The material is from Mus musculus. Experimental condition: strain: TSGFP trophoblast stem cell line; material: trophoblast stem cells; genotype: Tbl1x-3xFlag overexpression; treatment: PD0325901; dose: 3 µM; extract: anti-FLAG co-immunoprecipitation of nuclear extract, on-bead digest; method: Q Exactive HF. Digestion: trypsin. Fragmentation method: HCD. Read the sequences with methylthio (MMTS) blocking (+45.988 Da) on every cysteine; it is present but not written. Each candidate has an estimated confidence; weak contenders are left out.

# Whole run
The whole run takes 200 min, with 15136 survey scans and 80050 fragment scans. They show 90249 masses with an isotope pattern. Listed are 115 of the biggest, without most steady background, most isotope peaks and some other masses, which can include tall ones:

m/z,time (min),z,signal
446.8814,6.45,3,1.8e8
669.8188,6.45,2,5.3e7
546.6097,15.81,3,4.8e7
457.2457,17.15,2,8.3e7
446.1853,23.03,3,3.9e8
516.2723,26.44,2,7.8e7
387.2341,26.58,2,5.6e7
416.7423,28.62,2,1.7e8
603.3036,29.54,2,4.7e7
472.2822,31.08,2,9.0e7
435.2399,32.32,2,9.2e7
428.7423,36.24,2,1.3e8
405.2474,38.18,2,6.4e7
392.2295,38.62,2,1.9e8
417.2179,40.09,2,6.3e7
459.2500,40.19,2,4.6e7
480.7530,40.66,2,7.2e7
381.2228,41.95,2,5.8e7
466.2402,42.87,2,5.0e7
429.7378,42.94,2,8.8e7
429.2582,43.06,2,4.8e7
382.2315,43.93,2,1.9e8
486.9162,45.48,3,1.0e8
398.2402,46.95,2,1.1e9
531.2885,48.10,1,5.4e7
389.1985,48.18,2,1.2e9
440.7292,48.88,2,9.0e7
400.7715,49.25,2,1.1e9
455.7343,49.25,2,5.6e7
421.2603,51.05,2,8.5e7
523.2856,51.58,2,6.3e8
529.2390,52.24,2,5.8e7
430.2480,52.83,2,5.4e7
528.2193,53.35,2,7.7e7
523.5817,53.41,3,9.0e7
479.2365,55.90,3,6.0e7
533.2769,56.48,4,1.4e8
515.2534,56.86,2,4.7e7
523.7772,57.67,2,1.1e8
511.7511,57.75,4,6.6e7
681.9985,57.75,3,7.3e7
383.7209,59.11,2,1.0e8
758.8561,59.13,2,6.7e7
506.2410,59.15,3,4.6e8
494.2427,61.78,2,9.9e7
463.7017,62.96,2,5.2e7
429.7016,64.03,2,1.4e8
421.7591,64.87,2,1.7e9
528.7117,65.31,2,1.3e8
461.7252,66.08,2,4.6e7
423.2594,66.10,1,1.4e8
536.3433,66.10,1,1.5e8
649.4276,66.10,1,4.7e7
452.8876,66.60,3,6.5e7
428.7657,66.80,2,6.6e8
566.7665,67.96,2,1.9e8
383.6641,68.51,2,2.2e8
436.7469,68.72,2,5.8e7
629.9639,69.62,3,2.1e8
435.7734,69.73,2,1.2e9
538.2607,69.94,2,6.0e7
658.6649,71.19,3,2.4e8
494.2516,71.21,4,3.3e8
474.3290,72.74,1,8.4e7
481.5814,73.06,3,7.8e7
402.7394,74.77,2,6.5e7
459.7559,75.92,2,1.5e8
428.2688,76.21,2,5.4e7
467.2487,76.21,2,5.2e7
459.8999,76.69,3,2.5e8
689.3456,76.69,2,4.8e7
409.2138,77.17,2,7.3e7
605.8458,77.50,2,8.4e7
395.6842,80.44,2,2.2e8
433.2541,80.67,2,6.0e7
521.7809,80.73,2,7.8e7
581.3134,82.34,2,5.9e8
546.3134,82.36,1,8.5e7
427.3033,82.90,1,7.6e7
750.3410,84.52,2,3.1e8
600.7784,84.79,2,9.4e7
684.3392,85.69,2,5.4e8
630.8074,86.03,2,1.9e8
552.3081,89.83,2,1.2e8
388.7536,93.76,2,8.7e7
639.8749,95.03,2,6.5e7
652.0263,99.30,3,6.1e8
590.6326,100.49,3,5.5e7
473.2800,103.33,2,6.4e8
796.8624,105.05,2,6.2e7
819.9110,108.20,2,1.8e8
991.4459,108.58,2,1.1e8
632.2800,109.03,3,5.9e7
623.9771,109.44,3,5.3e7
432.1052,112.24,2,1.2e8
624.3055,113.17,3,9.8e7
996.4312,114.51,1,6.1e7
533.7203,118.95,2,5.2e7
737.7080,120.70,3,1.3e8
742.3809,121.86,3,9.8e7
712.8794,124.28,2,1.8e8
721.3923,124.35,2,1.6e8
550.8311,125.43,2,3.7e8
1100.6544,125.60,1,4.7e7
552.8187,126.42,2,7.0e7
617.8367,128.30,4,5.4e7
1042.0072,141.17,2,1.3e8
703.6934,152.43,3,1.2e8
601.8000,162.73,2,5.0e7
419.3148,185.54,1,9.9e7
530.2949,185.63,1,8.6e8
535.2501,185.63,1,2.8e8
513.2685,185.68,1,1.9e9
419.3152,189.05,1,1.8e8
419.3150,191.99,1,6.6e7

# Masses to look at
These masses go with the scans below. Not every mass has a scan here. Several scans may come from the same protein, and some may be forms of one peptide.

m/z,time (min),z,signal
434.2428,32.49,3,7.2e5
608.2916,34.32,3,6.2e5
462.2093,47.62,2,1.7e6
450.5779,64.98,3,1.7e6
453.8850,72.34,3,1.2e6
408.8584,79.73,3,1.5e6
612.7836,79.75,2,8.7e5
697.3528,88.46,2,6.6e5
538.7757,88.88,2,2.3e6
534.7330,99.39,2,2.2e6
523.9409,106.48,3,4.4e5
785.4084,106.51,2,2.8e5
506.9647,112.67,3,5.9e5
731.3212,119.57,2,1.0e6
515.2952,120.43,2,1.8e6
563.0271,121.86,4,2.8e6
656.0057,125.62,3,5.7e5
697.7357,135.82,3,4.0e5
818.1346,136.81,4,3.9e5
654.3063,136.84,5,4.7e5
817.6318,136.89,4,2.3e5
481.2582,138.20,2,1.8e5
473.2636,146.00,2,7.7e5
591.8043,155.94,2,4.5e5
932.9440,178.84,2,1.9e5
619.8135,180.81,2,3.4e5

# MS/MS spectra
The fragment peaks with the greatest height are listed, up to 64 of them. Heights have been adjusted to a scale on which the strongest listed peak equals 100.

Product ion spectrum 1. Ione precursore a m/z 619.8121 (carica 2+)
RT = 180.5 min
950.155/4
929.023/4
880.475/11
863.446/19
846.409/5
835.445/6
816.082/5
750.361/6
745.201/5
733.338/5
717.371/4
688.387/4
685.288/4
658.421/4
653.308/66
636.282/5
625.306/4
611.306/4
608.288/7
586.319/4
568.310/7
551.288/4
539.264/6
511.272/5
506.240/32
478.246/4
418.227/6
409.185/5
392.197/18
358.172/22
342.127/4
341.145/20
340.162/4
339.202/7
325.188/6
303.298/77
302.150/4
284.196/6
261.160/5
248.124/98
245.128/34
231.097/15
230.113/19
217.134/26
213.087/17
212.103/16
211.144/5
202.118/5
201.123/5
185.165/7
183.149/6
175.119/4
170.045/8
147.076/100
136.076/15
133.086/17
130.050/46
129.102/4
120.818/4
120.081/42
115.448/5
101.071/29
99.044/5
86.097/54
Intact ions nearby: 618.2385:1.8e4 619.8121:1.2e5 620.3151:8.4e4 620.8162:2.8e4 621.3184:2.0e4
Assignments: y(1) +Q (147.076); y(2) +T (248.124); y(5) +PIQ (586.319); b(2) +FP (245.128); b(3) +F (392.197); b(4) +F (539.264); b(5) +N (653.308); b(6) +P (750.361); b(7) +I (863.446); y(1)-NH3 (130.050); y(2)-H2O (230.113); y(2)-NH3 (231.097); y(3)-H2O (358.172); y(5)-H2O (568.310); b(5)-NH3 (636.282); b(6)-NH3 (733.338); a(2) (217.134); a(4) (511.272); a(7) (835.445); precursor-NH3++ (611.306); internal PI-CO (183.149); internal PI (211.144); internal NP (212.103); internal NPI (325.188); internal PIQ (339.202); internal FFN (409.185); internal PFFN (506.240); immonium L/I (86.097); immonium Q (101.071); immonium F (120.081)
Likeliest peptide: FPFFNPIQTQ - 99%
Source protein: U5 small nuclear ribonucleoprotein 200 kDa helicase (Snrnp200, Q6P4T2)

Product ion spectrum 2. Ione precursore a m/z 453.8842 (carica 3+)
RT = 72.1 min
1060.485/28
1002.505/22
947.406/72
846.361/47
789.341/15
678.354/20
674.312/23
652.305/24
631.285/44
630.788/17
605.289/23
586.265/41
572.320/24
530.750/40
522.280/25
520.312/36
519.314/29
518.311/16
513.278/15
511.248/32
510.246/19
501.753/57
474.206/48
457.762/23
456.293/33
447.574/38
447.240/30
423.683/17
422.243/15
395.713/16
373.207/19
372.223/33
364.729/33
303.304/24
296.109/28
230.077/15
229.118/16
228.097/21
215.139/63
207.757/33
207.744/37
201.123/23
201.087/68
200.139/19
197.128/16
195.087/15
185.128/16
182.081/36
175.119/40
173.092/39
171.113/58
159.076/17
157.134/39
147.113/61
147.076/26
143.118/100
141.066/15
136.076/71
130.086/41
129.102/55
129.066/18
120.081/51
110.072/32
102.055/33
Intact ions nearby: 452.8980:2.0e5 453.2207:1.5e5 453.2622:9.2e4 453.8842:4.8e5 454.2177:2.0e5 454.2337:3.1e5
Assignments: y(1) +K (147.113); y(2) +C (296.109); y(5) +HQL (674.312); y(6) +D (789.341); y(7) +G (846.361); y(7)++ (423.683); y(8) +T (947.406); y(8)++ (474.206); y(9) +L (1060.485); y(9)++ (530.750); y(11)++ +AE (630.788); b(2) +VA (171.113); y(1)-H2O (129.102); y(1)-NH3 (130.086); y(10)-H2O++ (586.265); a(2) (143.118); immonium E (102.055); immonium H (110.072)
Likeliest peptide: VAELTGDHQLCK - 99%
Source protein: U5 small nuclear ribonucleoprotein 200 kDa helicase (Snrnp200, Q6P4T2)

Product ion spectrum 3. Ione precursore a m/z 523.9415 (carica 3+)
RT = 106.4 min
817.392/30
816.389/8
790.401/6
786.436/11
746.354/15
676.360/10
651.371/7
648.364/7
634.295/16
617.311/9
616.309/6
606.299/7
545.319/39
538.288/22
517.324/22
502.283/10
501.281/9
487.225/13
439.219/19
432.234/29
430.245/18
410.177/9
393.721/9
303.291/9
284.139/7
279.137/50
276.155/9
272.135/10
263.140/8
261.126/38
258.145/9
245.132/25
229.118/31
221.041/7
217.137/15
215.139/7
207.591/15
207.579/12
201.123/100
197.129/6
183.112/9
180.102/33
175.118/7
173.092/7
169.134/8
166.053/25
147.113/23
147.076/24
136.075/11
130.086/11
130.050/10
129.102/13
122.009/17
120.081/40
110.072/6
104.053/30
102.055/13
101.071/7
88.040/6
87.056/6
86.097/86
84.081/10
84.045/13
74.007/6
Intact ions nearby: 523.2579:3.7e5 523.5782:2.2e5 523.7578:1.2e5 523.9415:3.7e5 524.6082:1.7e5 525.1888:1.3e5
Assignments: y(1) +K (147.113); y(2) +E (276.155); y(3) +Y (439.219); y(4) +V (538.288); y(5) +I (651.371); b(3) +RFQ (432.234); b(4) +I (545.319); b(5) +M (676.360); b(6) +N (790.401); y(1)-H2O (129.102); y(1)-NH3 (130.086); y(2)-H2O (258.145); a(4) (517.324); a(5) (648.364); immonium E-H2O (84.045); immonium K-NH3 (84.081); immonium L/I (86.097); immonium N (87.056); immonium Q (101.071); immonium E (102.055); immonium M (104.053); immonium F (120.081); immonium Y (136.075)
Likeliest peptide: RFQIMNEIVYEK - 99%
Source protein: U5 small nuclear ribonucleoprotein 200 kDa helicase (Snrnp200, Q6P4T2)
Looks chimeric with: DLAEDAPWK, 2+, precursor 522.75. Ions: b(2) (229.118); y(3) (430.245); y(4) (501.281); y(5) (616.309); y(7) (816.389)

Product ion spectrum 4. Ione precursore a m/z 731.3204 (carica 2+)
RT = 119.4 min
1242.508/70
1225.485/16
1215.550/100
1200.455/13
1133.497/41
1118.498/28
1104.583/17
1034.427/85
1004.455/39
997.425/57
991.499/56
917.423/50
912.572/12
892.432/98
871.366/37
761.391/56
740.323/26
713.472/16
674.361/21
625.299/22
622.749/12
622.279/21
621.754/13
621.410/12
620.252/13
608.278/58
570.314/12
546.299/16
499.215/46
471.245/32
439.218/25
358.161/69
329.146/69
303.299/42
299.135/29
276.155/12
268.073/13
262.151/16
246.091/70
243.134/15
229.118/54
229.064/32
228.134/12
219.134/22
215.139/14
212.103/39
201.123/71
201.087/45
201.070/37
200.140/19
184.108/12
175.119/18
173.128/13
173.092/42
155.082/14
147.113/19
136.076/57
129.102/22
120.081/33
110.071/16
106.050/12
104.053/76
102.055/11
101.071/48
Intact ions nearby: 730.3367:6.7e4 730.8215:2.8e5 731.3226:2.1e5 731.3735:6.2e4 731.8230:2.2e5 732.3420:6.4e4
Assignments: y(1) +K (147.113); y(2) +E (276.155); y(3) +Y (439.218); y(4) +W (625.299); y(5) +D (740.323); y(6) +M (871.366); y(7) +Y (1034.427); y(8) +V (1133.497); b(2) +AE (201.087); b(3) +Q (329.146); y(1)-H2O (129.102); y(9)-H2O++ (622.279); a(2) (173.092); immonium Q (101.071); immonium E (102.055); immonium M (104.053); immonium Y (136.076)
Likeliest peptide: AEQVYMDWYEK - 99%
Source protein: U5 small nuclear ribonucleoprotein 200 kDa helicase (Snrnp200, Q6P4T2)

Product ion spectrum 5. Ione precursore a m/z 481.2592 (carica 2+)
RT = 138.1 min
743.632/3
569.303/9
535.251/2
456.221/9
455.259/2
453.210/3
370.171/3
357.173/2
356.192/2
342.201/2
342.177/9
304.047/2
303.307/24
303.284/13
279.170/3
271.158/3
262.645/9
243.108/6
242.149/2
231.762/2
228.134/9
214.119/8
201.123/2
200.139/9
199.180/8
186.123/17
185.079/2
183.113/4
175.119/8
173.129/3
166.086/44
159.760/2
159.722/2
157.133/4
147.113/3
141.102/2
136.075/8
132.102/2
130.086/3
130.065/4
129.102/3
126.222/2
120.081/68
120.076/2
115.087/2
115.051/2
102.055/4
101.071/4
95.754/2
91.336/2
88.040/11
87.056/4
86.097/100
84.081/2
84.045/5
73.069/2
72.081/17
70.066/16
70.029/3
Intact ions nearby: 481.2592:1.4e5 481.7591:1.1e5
Assignments: y(1) +F (166.086); y(2) +L (279.170); b(2) +NV (214.119); b(3) +Q (342.177); b(4) +N (456.221); b(5) +I (569.303); a(1) (87.056); a(2) (186.123); internal VQ-CO (200.139); internal VQ (228.134); internal QN (243.108); internal QNI (356.192); internal VQNI (455.259); immonium V (72.081); immonium Q-NH3 (84.045); immonium L/I (86.097); immonium Q (101.071); immonium F (120.081)
Likeliest peptide: NVQNINLF - 98%
Source protein: U5 small nuclear ribonucleoprotein 200 kDa helicase (Snrnp200, Q6P4T2)

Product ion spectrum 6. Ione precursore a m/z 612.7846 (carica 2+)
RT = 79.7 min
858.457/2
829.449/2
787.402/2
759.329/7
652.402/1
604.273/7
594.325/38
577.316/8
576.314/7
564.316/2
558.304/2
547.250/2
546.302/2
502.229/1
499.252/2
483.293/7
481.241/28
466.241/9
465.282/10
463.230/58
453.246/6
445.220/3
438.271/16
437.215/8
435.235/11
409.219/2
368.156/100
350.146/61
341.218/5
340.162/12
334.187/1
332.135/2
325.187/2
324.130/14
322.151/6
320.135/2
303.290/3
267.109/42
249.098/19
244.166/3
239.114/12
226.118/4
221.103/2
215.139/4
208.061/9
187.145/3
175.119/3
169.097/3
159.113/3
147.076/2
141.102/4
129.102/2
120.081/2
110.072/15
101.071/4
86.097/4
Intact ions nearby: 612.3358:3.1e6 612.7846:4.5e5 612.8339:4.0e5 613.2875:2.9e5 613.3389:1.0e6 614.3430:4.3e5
Assignments: y(1) +R (175.119); y(3) +SF (409.219); y(4) +G (466.241); b(4) (547.250); b(6) +PD (759.329); precursor-NH3++ (604.273); immonium L/I (86.097); immonium Q (101.071); immonium F (120.081)
Likeliest peptide: RCQLPDGSFR - 90%
Source protein: U5 small nuclear ribonucleoprotein 200 kDa helicase (Snrnp200, Q6P4T2)

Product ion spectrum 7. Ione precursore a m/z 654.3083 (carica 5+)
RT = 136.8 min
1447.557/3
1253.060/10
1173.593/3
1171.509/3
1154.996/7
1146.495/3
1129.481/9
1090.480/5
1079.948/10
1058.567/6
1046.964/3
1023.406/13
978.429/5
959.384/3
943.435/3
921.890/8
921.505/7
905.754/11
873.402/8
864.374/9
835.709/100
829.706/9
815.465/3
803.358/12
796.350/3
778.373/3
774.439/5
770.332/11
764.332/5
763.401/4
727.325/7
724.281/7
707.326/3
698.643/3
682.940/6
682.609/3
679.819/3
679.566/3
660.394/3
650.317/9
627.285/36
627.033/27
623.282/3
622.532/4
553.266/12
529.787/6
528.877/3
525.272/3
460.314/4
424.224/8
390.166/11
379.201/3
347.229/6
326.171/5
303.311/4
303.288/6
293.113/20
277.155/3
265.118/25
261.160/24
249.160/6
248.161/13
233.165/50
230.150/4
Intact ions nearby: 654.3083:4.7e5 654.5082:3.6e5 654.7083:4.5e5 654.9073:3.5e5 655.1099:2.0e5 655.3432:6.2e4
Assignments: y(2) +TK (248.161); y(3) +V (347.229); y(4) +I (460.314); y(6) +AE (660.394); y(7) +N (774.439); y(8) +F (921.505); y(9) +H (1058.567); y(9)++ (529.787); y(10) +D (1173.593); y(14)++ (864.374); y(15)++ +D (921.890); y(16)++ +L (978.429); y(17)++ +H (1046.964); y(18)++ +S (1090.480); y(18)+++ (727.325); y(19)++ +E (1154.996); y(19)+++ (770.332); y(20)+++ +V (803.358); y(21)++ +P (1253.060); y(21)+++ (835.709); y(22)+++ +L (873.402); y(23)+++ +P (905.754); b(2) +FL (261.160); b(3) +Y (424.224); b(4) +E (553.266); b(5) +P (650.317); b(6) +L (763.401); y(2)-H2O (230.150); y(19)-NH3++ (1146.495); a(2) (233.165); a(4) (525.272); internal LY-CO (249.160); internal YE-CO (265.118); internal LY (277.155); internal YE (293.113); internal PVE (326.171); internal YEP (390.166)
Likeliest peptide: FLYEPLPVESHLDHCMHDHFNAEIVTK - 99%
Source protein: U5 small nuclear ribonucleoprotein 200 kDa helicase (Snrnp200, Q6P4T2)

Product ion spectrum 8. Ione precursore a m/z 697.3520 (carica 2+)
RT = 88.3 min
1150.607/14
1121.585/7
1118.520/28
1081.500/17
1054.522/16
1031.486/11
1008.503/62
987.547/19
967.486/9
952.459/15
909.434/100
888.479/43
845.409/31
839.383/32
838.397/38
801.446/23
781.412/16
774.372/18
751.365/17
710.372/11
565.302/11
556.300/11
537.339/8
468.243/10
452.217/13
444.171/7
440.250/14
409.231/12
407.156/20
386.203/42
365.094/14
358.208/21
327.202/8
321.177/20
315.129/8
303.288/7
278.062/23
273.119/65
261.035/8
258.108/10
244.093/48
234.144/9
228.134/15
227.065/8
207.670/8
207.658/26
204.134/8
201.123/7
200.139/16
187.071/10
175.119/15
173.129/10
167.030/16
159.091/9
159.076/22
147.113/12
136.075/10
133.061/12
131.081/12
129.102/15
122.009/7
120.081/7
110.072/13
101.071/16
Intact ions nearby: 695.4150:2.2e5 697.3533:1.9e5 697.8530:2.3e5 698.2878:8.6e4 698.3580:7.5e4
Assignments: y(1) +K (147.113); y(2) +S (234.144); y(3) +S (321.177); y(4) +M (452.217); y(5) +L (565.302); y(7) +GE (751.365); y(8) +S (838.397); y(9) +A (909.434); y(10) +V (1008.503); y(11) +L (1121.585); b(2) +SA (159.076); b(3) +N (273.119); b(4) +L (386.203); y(1)-H2O (129.102); b(5)-NH3 (468.243); a(2) (131.081); a(4) (358.208); internal NLV (327.202)
Likeliest peptide: SANLVASGELMSSK - 99%
Source protein: U5 small nuclear ribonucleoprotein 200 kDa helicase (Snrnp200, Q6P4T2)

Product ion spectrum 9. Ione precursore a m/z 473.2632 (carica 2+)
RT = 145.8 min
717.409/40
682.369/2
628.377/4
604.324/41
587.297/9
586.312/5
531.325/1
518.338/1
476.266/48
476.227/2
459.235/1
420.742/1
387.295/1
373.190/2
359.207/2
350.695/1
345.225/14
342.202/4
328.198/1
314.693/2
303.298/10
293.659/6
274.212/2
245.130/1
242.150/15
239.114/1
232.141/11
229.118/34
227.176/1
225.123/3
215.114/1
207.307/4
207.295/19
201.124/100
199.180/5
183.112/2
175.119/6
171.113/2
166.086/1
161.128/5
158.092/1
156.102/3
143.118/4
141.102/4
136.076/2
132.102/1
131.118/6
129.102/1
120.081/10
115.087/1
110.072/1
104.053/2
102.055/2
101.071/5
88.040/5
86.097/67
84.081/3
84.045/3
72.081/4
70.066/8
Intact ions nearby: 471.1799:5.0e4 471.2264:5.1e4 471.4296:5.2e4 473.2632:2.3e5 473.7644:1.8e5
Assignments: y(1) +R (175.119); y(2) +G (232.141); y(3) +L (345.225); y(4) +M (476.266); y(5) +Q (604.324); y(6) +L (717.409); y(6)++ (359.207); b(2) +DI (229.118); b(3) +L (342.202); y(1)-NH3 (158.092); y(2)-NH3 (215.114); y(3)-NH3 (328.198); y(4)-NH3 (459.235); y(5)-NH3 (587.297); y(6)-NH3++ (350.695); a(1) (88.040); a(2) (201.124); internal LG-CO (143.118); internal LG (171.113); internal IL-CO (199.180); internal IL (227.176); internal LQ (242.150); internal ML (245.130); internal LQM (373.190); immonium Q-NH3 (84.045); immonium L/I (86.097); immonium Q (101.071); immonium M (104.053)
Likeliest peptide: DILQMLGR - 99%
Source protein: U5 small nuclear ribonucleoprotein 200 kDa helicase (Snrnp200, Q6P4T2) (or a close relative)

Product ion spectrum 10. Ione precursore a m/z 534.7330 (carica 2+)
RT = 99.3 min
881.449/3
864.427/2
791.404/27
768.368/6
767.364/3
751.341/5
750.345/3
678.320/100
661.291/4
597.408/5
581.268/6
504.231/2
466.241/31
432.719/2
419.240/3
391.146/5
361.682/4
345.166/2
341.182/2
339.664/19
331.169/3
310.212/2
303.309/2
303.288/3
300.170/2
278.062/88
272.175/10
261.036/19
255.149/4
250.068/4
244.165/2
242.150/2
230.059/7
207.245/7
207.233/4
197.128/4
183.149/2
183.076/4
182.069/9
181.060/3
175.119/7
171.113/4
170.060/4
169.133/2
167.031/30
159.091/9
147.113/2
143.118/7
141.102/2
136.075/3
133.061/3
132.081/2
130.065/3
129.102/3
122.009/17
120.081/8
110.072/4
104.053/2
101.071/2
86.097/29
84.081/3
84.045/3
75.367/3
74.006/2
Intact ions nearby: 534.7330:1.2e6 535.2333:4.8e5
Against scan 6, the neutral mass is about 156.10 Da lighter. Shared peaks include scan 6's y(1) and y(4). Shifted by that mass: scan 6's b(4) to 391.146 (b(3) here).
Assignments: y(1) +R (175.119); y(4) +GSF (466.241); y(5) +D (581.268); y(6) +P (678.320); y(6)++ (339.664); y(7) +L (791.404); b(2) +CQ (278.062); b(3) +L (391.146); y(6)-NH3 (661.291); b(2)-NH3 (261.036); a(1) (122.009); a(2) (250.068); internal QL (242.150); immonium Q-NH3 (84.045); immonium L/I (86.097); immonium Q (101.071); immonium F (120.081)
Likeliest peptide: CQLPDGSFR - 99%
Source protein: U5 small nuclear ribonucleoprotein 200 kDa helicase (Snrnp200, Q6P4T2)

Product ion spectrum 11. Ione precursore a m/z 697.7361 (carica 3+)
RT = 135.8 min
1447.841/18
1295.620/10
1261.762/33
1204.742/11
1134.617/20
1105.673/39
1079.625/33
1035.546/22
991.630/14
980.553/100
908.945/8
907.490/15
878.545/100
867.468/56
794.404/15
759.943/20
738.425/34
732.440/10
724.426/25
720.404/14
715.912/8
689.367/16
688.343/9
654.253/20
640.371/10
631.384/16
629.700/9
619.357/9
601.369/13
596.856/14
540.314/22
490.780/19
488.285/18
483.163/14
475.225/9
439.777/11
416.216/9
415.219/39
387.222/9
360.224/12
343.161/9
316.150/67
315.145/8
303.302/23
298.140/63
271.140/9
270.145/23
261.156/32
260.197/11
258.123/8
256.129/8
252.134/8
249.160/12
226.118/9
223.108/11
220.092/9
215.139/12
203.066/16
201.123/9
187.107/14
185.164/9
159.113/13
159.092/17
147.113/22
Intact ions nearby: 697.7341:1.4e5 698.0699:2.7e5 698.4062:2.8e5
Assignments: y(1) +K (147.113); y(2) +I (260.197); y(8) (878.545); y(8)++ (439.777); y(9) +L (991.630); y(10) +N (1105.673); y(11) +V (1204.742); y(12) +G (1261.762); y(12)++ (631.384); y(13) +W (1447.841); y(13)++ (724.426); y(14)++ +A (759.943); b(2) +VS (187.107); y(13)-NH3++ (715.912); b(3)-H2O (270.145); a(2) (159.113); internal GVN (271.140); internal AWG (315.145); internal TATL (387.222); internal PAHTVI (619.357); immonium W (159.092)
Likeliest peptide: VSTATLAWGVNLPAHTVIIK - 99%
Source protein: U5 small nuclear ribonucleoprotein 200 kDa helicase (Snrnp200, Q6P4T2)

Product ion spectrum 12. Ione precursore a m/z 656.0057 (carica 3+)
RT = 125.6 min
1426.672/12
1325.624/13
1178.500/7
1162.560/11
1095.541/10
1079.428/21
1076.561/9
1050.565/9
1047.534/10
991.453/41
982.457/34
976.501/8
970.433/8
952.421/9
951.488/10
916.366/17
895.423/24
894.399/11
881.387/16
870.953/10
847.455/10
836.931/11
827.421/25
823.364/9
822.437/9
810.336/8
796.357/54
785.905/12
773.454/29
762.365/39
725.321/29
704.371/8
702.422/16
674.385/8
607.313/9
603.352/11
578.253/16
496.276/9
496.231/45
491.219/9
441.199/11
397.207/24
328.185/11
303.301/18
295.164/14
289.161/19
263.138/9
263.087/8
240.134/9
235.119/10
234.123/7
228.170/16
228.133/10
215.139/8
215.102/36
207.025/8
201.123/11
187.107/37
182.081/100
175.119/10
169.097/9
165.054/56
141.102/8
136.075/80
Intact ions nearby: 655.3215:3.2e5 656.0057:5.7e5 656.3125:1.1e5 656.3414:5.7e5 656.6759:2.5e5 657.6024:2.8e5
Assignments: y(1) +Y (182.081); y(2) +L (295.164); b(2) +VK (228.170); b(5) +LDF (603.352); b(6) +V (702.422); b(7) +A (773.454); b(14)++ (704.371); b(15)++ +Y (785.905); b(16)-H2O++ (827.421); internal APA (240.134); immonium Y (136.075)
Likeliest peptide: VKLDFVAPATGGHNYTLY - 90%
Source protein: U5 small nuclear ribonucleoprotein 200 kDa helicase (Snrnp200, Q6P4T2)

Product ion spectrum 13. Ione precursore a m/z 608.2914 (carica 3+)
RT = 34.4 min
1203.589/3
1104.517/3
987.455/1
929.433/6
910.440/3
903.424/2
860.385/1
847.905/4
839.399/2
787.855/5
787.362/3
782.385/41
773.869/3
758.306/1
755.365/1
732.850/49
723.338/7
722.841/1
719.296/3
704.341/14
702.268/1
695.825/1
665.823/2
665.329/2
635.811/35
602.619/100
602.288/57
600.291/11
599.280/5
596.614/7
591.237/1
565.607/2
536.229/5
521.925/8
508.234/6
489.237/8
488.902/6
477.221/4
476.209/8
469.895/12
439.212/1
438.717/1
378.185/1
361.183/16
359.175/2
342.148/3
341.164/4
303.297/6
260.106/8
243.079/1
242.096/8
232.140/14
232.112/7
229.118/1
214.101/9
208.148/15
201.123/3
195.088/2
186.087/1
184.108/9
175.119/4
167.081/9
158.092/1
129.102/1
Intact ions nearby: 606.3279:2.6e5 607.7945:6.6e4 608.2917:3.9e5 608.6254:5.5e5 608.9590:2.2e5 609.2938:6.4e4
Assignments: y(1) +R (175.119); y(2) +G (232.140); y(3) +E (361.183); y(4) +D (476.209); y(5) +D (591.237); y(6) +Q (719.296); y(8) +PL (929.433); y(10)++ +NR (600.291); y(11)++ +A (635.811); y(12)++ +H (704.341); y(13)++ +G (732.850); y(13)+++ (488.902); y(14)++ +V (782.385); y(14)+++ (521.925); y(15)++ +M (847.905); y(15)+++ (565.607); b(2) +QM (260.106); b(3) +V (359.175); y(1)-NH3 (158.092); y(6)-NH3 (702.268); y(12)-NH3++ (695.825); y(14)-NH3++ (773.869); y(15)-NH3++ (839.399); b(2)-H2O (242.096); b(2)-NH3 (243.079); b(3)-H2O (341.164); b(3)-NH3 (342.148); b(5)-NH3 (536.229); b(8)-H2O++ (438.717); b(8)-NH3++ (439.212); b(12)-H2O++ (665.329); b(12)-NH3++ (665.823); b(13)-H2O++ (722.841); b(13)-NH3++ (723.338); b(14)-H2O++ (787.362); b(14)-NH3++ (787.855); a(2) (232.112); precursor-H2O+++ (602.288); precursor-NH3+++ (602.619); internal AN (186.087); internal GH (195.088); y(13)+++ M+1 (489.237)
Likeliest peptide: QMVGHANRPLQDDEGR - 99%
Source protein: U5 small nuclear ribonucleoprotein 200 kDa helicase (Snrnp200, Q6P4T2)

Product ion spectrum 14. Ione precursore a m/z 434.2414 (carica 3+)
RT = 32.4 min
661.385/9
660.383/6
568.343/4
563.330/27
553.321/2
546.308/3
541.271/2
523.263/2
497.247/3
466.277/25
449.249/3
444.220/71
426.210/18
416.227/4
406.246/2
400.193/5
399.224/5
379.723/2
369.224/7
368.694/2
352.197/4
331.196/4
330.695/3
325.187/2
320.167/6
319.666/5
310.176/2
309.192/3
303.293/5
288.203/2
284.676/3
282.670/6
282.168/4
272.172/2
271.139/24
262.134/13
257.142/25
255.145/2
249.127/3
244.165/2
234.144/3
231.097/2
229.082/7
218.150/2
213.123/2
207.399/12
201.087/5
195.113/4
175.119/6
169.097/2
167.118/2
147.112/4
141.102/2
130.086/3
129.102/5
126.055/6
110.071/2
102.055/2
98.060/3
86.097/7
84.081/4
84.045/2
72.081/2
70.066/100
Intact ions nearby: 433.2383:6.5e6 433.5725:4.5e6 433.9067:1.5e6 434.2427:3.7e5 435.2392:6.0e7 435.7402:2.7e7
Assignments: y(1) +R (175.119); y(2) +P (272.172); y(3) +P (369.224); y(4) +P (466.277); y(5) +P (563.330); y(5)++ (282.168); y(6) +P (660.383); y(6)++ (330.695); y(2)-NH3 (255.145); y(3)-NH3 (352.197); y(4)-NH3 (449.249); y(5)-NH3 (546.308); immonium P (70.066)
Likeliest peptide: TGSPAARPPPPPR - 99%
Source protein: Uncharacterized protein (Q9CVP6)

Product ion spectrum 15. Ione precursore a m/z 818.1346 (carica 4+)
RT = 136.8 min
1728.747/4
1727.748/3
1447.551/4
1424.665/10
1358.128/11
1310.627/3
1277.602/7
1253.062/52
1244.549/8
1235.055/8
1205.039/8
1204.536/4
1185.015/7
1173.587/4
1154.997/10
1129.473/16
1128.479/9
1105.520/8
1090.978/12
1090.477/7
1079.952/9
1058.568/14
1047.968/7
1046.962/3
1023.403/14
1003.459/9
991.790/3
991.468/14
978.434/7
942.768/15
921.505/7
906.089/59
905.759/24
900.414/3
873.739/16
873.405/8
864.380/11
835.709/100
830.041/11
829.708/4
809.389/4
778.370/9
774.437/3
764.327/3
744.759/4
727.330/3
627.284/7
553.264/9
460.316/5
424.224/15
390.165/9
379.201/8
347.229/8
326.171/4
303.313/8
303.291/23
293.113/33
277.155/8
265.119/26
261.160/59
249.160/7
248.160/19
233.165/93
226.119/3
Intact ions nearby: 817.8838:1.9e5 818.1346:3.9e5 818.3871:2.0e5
Assignments: y(2) +TK (248.160); y(3) +V (347.229); y(4) +I (460.316); y(7) +NAE (774.437); y(8) +F (921.505); y(9) +H (1058.568); y(10) +D (1173.587); y(14) (1727.748); y(14)++ (864.380); y(16)++ +LD (978.434); y(17)++ +H (1046.962); y(18)++ +S (1090.477); y(19)++ +E (1154.997); y(20)++ +V (1204.536); y(21)++ +P (1253.062); y(21)+++ (835.709); y(22)+++ +L (873.405); y(23)++ +P (1358.128); y(23)+++ (905.759); b(2) +FL (261.160); b(3) +Y (424.224); b(4) +E (553.264); b(17)++ (1047.968); y(12)-NH3 (1424.665); y(21)-NH3++ (1244.549); a(2) (233.165); internal LY-CO (249.160); internal YE-CO (265.119); internal LY (277.155); internal YE (293.113); internal PVE (326.171); internal YEP (390.165); y(22)+++ M+1 (873.739); y(23)+++ M+1 (906.089); y(18)++ M+1 (1090.978); y(20)++ M+1 (1205.039); y(14) M+1 (1728.747)
Likeliest peptide: FLYEPLPVESHLDHCMHDHFNAEIVTK with an M+2 precursor - 99%
Source protein: U5 small nuclear ribonucleoprotein 200 kDa helicase (Snrnp200, Q6P4T2)

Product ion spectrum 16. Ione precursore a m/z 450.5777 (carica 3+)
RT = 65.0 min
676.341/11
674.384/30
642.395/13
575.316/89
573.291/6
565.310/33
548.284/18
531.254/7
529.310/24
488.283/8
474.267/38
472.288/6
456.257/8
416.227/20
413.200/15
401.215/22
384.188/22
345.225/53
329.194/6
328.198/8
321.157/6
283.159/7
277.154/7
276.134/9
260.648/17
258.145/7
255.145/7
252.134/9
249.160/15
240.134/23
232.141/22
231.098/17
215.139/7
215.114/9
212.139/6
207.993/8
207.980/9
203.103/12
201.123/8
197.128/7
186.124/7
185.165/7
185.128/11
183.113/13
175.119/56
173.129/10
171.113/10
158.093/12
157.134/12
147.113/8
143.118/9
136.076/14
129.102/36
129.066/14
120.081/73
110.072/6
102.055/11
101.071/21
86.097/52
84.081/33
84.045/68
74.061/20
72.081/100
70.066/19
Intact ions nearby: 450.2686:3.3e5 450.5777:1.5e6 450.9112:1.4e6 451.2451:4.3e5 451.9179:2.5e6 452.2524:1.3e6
Assignments: y(1) +R (175.119); y(2) +G (232.141); y(3) +L (345.225); y(4) +E (474.267); y(5) +T (575.316); y(6) +V (674.384); b(4) (401.215); b(5) +F (548.284); b(6) +Q (676.341); y(1)-NH3 (158.093); y(2)-NH3 (215.114); y(3)-NH3 (328.198); y(4)-H2O (456.257); b(2)-H2O (212.139); b(4)-NH3 (384.188); b(5)-NH3 (531.254); internal LG-CO (143.118); internal LG (171.113); internal VT-CO (173.129); internal VT-H2O (183.113); internal VT (201.123); internal TE-CO (203.103); internal TE (231.098); internal FQ (276.134); immonium V (72.081); immonium T (74.061); immonium E-H2O (84.045); immonium K-NH3 (84.081); immonium L/I (86.097); immonium Q (101.071); immonium E (102.055); immonium F (120.081)
Likeliest peptide: KTGNFQVTELGR - 99%
Source protein: U5 small nuclear ribonucleoprotein 200 kDa helicase (Snrnp200, Q6P4T2)

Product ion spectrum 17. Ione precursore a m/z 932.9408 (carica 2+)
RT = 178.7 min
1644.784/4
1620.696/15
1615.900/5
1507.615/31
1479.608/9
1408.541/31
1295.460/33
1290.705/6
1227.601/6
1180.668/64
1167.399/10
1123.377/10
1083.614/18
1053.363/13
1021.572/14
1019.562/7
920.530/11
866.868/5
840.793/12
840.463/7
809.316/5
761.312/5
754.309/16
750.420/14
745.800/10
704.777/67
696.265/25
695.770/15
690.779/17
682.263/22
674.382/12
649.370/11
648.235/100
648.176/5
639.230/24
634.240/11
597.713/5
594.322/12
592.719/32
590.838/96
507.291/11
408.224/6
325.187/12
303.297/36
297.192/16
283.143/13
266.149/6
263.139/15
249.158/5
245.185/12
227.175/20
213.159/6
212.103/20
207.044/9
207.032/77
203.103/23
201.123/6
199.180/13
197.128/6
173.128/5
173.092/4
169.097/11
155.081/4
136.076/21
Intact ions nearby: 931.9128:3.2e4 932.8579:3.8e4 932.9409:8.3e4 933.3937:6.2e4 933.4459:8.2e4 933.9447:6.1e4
Assignments: y(2) +LL (245.185); b(2) +TA (173.092); b(9) (1053.363); b(10) +N (1167.399); b(11) +Q (1295.460); b(11)++ (648.235); b(12) +L (1408.541); b(12)++ (704.777); b(13) +V (1507.615); b(13)++ (754.309); b(14) +L (1620.696); y(2)-H2O (227.175); b(2)-H2O (155.081); b(11)-H2O++ (639.230); b(12)-H2O++ (695.770); b(12)-NH3++ (696.265); b(13)-NH3++ (745.800); a(13) (1479.608)
Likeliest peptide: TASDDRECENQLVLLL - 90%
Source protein: U5 small nuclear ribonucleoprotein 200 kDa helicase (Snrnp200, Q6P4T2)

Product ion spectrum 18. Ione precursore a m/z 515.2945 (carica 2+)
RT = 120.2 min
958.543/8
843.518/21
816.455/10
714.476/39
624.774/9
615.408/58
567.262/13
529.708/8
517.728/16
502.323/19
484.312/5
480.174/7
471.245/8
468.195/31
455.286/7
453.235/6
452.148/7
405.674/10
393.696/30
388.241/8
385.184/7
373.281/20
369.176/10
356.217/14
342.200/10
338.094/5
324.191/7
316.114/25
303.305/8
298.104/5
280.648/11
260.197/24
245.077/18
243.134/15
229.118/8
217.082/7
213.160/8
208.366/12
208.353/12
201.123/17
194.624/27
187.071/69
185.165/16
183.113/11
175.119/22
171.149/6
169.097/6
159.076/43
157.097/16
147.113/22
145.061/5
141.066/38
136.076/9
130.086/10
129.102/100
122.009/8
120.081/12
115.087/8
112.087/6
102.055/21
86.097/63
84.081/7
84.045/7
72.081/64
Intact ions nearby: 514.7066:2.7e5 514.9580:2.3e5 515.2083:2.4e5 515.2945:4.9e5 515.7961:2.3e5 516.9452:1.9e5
Assignments: y(1) +K (147.113); y(2) +L (260.197); y(3) +I (373.281); y(4) +E (502.323); y(5) +L (615.408); y(6) +V (714.476); y(7) +E (843.518); y(8) +D (958.543); b(2) +AD (187.071); b(3) +E (316.114); y(1)-H2O (129.102); y(1)-NH3 (130.086); y(4)-H2O (484.312); b(3)-H2O (298.104); a(2) (159.076); internal VL-CO (185.165); internal EV-CO (201.123); internal VL (213.160); internal DE-CO (217.082); internal EV (229.118); internal LE (243.134); internal DE (245.077); internal EVL-H2O (324.191); internal EVL (342.200); internal LEI (356.217); internal VLEI (455.286); internal EVLE (471.245); immonium V (72.081); immonium E-H2O (84.045); immonium K-NH3 (84.081); immonium L/I (86.097); immonium E (102.055)
Likeliest peptide: ADEVLEILK - 99%
Source protein: U5 small nuclear ribonucleoprotein 200 kDa helicase (Snrnp200, Q6P4T2)

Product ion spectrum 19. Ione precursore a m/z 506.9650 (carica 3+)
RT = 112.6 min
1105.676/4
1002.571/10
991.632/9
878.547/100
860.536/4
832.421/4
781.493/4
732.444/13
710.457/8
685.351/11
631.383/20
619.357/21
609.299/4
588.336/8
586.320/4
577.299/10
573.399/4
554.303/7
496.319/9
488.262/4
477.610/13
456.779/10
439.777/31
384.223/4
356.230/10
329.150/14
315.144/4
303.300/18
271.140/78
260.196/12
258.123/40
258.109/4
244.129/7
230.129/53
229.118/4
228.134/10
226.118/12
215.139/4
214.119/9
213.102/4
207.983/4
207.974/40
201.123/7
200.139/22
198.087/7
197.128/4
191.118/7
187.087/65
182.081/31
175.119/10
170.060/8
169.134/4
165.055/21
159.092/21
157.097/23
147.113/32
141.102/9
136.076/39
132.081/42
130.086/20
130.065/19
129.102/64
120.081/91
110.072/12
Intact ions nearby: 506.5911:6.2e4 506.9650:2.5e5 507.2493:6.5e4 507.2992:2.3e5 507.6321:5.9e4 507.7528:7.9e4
Compared with scan 11, this peptide measures about 572.31 Da lighter. The peaks in common include that scan's y(1), y(2), y(8), y(8)++, y(9), y(10) and y(12)++.
Assignments: y(1) +K (147.113); y(2) +I (260.196); y(5) +TVI (573.399); y(6) +H (710.457); y(7) +A (781.493); y(8) +P (878.547); y(8)++ (439.777); y(9) +L (991.632); y(9)++ (496.319); y(10) +N (1105.676); y(12)++ +GV (631.383); b(2) +AW (258.123); b(3) +G (315.144); y(1)-H2O (129.102); y(1)-NH3 (130.086); y(8)-H2O (860.536); a(2) (230.129); internal GVN (271.140); internal GVNL (384.223); internal PAHTVI (619.357); immonium H (110.072); immonium W (159.092)
Likeliest peptide: AWGVNLPAHTVIIK - 99%
Source protein: U5 small nuclear ribonucleoprotein 200 kDa helicase (Snrnp200, Q6P4T2)

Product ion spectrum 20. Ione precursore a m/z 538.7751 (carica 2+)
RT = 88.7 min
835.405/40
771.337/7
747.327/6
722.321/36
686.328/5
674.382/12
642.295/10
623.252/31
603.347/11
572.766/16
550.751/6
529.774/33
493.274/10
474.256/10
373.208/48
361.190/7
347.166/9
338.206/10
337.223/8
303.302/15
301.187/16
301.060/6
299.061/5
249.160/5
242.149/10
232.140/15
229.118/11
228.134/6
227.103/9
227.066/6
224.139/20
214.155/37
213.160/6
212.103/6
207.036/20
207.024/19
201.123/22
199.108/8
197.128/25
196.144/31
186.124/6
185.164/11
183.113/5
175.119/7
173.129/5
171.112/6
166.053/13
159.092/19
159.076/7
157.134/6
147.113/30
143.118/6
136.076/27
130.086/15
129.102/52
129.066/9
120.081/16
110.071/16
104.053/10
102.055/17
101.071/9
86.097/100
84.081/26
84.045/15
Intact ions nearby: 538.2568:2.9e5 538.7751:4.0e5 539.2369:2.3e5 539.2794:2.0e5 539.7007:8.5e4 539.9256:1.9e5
Assignments: y(1) +K (147.113); y(3) +PE (373.208); y(4) +T (474.256); y(5) +C (623.252); y(6) +V (722.321); y(7) +I (835.405); b(2) +QI (242.149); y(1)-H2O (129.102); y(1)-NH3 (130.086); y(4)-NH3++ (229.118); b(2)-H2O (224.139); b(3)-H2O (337.223); b(3)-NH3 (338.206); a(1) (101.071); a(2) (214.155); precursor-H2O++ (529.774); internal TP-CO (171.112); internal IV-CO (185.164); internal TP (199.108); internal IV (213.160); internal PE (227.103); immonium E-H2O (84.045); immonium K-NH3 (84.081); immonium L/I (86.097); immonium E (102.055)
Likeliest peptide: QIIVCTPEK - 99%
Source protein: U5 small nuclear ribonucleoprotein 200 kDa helicase (Snrnp200, Q6P4T2)

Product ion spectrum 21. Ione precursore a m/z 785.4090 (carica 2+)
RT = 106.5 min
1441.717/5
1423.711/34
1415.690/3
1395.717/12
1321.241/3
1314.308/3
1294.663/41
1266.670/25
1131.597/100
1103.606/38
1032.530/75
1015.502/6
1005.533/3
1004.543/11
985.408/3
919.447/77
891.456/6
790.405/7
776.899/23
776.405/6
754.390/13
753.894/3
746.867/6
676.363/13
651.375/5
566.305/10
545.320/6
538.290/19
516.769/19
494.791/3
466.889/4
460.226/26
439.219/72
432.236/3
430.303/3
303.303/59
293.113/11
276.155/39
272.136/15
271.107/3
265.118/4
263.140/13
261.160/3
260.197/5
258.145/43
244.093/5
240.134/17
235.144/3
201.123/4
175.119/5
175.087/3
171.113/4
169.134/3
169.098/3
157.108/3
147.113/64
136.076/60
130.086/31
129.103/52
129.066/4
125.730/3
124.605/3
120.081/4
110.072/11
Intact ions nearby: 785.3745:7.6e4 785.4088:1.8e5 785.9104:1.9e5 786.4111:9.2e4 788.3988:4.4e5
The same neutral mass as scan 3, in a different charge state and at about the same time. Shared peaks include that scan's b(4), b(5), b(6), y(1), y(2), y(3), y(4) and y(5).
Assignments: y(1) +K (147.113); y(2) +E (276.155); y(3) +Y (439.219); y(4) +V (538.290); y(5) +I (651.375); b(3) +RFQ (432.236); b(4) +I (545.320); b(5) +M (676.363); b(6) +N (790.405); b(7) +E (919.447); b(7)++ (460.226); b(8) +I (1032.530); b(8)++ (516.769); b(9) +V (1131.597); b(9)++ (566.305); b(10) +Y (1294.663); b(11) +E (1423.711); y(1)-H2O (129.103); y(1)-NH3 (130.086); y(2)-H2O (258.145); b(8)-NH3 (1015.502); a(7) (891.456); a(8) (1004.543); a(9) (1103.606); a(10) (1266.670); a(11) (1395.717); precursor-H2O++ (776.405); precursor-NH3++ (776.899); internal VY-CO (235.144); internal NE (244.093); internal VY (263.140); internal YE-CO (265.118); internal YE (293.113); immonium F (120.081); immonium Y (136.076)
Likeliest peptide: RFQIMNEIVYEK - 99%
Source protein: U5 small nuclear ribonucleoprotein 200 kDa helicase (Snrnp200, Q6P4T2)

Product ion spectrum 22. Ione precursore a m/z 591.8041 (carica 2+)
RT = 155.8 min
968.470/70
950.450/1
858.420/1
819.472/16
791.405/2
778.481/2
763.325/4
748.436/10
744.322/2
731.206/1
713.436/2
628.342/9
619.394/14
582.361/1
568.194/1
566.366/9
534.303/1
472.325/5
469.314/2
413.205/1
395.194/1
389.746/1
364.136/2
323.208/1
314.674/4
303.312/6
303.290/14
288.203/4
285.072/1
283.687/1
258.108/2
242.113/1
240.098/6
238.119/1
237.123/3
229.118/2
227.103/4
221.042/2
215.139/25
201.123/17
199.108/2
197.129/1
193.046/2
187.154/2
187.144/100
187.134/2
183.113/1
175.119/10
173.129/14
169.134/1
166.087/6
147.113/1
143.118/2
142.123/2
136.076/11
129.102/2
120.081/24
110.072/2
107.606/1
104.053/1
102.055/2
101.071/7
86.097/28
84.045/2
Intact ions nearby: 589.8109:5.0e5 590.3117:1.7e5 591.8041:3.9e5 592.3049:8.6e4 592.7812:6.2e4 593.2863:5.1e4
Assignments: y(1) +R (175.119); y(2) +L (288.203); y(4) +AI (472.325); y(5) +F (619.394); y(6) +E (748.436); y(7) +A (819.472); y(8) +C (968.470); b(2) +TI (215.139); b(3) +C (364.136); b(2)-H2O (197.129); a(2) (187.144); internal CA-CO (193.046); internal CA (221.042); immonium E-H2O (84.045); immonium L/I (86.097); immonium E (102.055); immonium F (120.081)
Likeliest peptide: TICAEFAILR - 99%
Source protein: U5 small nuclear ribonucleoprotein 200 kDa helicase (Snrnp200, Q6P4T2)

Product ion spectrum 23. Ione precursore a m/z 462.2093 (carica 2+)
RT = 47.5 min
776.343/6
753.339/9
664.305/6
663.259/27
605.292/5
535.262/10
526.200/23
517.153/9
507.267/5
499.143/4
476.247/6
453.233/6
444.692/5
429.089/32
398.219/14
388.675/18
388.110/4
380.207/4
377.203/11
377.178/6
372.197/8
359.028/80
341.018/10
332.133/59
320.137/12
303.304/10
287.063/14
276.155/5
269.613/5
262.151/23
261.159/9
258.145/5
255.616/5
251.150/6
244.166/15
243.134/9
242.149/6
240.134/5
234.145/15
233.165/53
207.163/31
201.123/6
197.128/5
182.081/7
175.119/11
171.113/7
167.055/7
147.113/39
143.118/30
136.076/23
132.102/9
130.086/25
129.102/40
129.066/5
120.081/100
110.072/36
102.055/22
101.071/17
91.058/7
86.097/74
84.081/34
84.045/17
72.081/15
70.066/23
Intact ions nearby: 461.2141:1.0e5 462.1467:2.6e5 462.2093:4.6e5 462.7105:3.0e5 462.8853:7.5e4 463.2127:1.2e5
Assignments: y(1) +K (147.113); y(2) +E (276.155); y(3) +T (377.203); y(4) +C (526.200); y(5) +H (663.259); y(5)++ (332.133); y(6) +L (776.343); y(6)++ (388.675); b(2) +FL (261.159); b(3) +H (398.219); y(1)-H2O (129.102); y(1)-NH3 (130.086); y(2)-H2O (258.145); b(3)-H2O (380.207); a(2) (233.165); internal LH (251.150); internal HC (287.063); internal HCT (388.110); internal HCTE (517.153); immonium E-H2O (84.045); immonium K-NH3 (84.081); immonium L/I (86.097); immonium E (102.055); immonium H (110.072); immonium F (120.081)
Likeliest peptide: FLHCTEK - 99%
Source protein: U5 small nuclear ribonucleoprotein 200 kDa helicase (Snrnp200, Q6P4T2)

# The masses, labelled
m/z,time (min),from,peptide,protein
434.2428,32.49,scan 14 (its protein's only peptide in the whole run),TGSPAARPPPPPR,Uncharacterized protein (Q9CVP6) (rests on one peptide)
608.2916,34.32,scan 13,QMVGHANRPLQDDEGR,Snrnp200
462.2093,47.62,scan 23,FLHCTEK,Snrnp200
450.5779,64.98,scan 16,KTGNFQVTELGR,Snrnp200
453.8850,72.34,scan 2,VAELTGDHQLCK,Snrnp200
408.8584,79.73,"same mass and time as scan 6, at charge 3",RCQLPDGSFR,Snrnp200
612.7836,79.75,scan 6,RCQLPDGSFR,Snrnp200
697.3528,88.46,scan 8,SANLVASGELMSSK,Snrnp200
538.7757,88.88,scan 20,QIIVCTPEK,Snrnp200
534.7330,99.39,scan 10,CQLPDGSFR,Snrnp200
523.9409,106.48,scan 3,RFQIMNEIVYEK,Snrnp200
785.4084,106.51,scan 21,RFQIMNEIVYEK,Snrnp200
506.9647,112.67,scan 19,AWGVNLPAHTVIIK,Snrnp200
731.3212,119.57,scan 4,AEQVYMDWYEK,Snrnp200
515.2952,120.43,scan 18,ADEVLEILK,Snrnp200
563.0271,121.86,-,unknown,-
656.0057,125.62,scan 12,VKLDFVAPATGGHNYTLY,Snrnp200
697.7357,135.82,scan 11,VSTATLAWGVNLPAHTVIIK,Snrnp200
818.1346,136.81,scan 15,FLYEPLPVESHLDHCMHDHFNAEIVTK with an M+2 precursor,Snrnp200
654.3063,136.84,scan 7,FLYEPLPVESHLDHCMHDHFNAEIVTK,Snrnp200
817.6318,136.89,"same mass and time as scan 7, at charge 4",FLYEPLPVESHLDHCMHDHFNAEIVTK,Snrnp200
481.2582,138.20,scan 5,NVQNINLF,Snrnp200
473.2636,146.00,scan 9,DILQMLGR,Snrnp200 (or a close relative)
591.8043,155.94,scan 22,TICAEFAILR,Snrnp200
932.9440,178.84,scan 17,TASDDRECENQLVLLL,Snrnp200
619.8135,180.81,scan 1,FPFFNPIQTQ,Snrnp200

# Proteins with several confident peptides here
- Scans 1, 2, 3, 4, 5, 6, 7, 8, 9, 10, 11, 12, 13, 15, 16, 17, 18, 19, 20, 21, 22 and 23: 20 peptides of U5 small nuclear ribonucleoprotein 200 kDa helicase (Snrnp200, Q6P4T2). These scans cover residues 241-254, 286-310, 427-436, 566-577, 584-592, 700-711, 810-829, 848-855, 975-986, 1325-1334, 1357-1366, 1386-1396, 1444-1451, 1589-1595, 1686-1701, 1717-1743 and 2090-2107 of its 2136 residues. 1 of the peptides could also come from a close relative.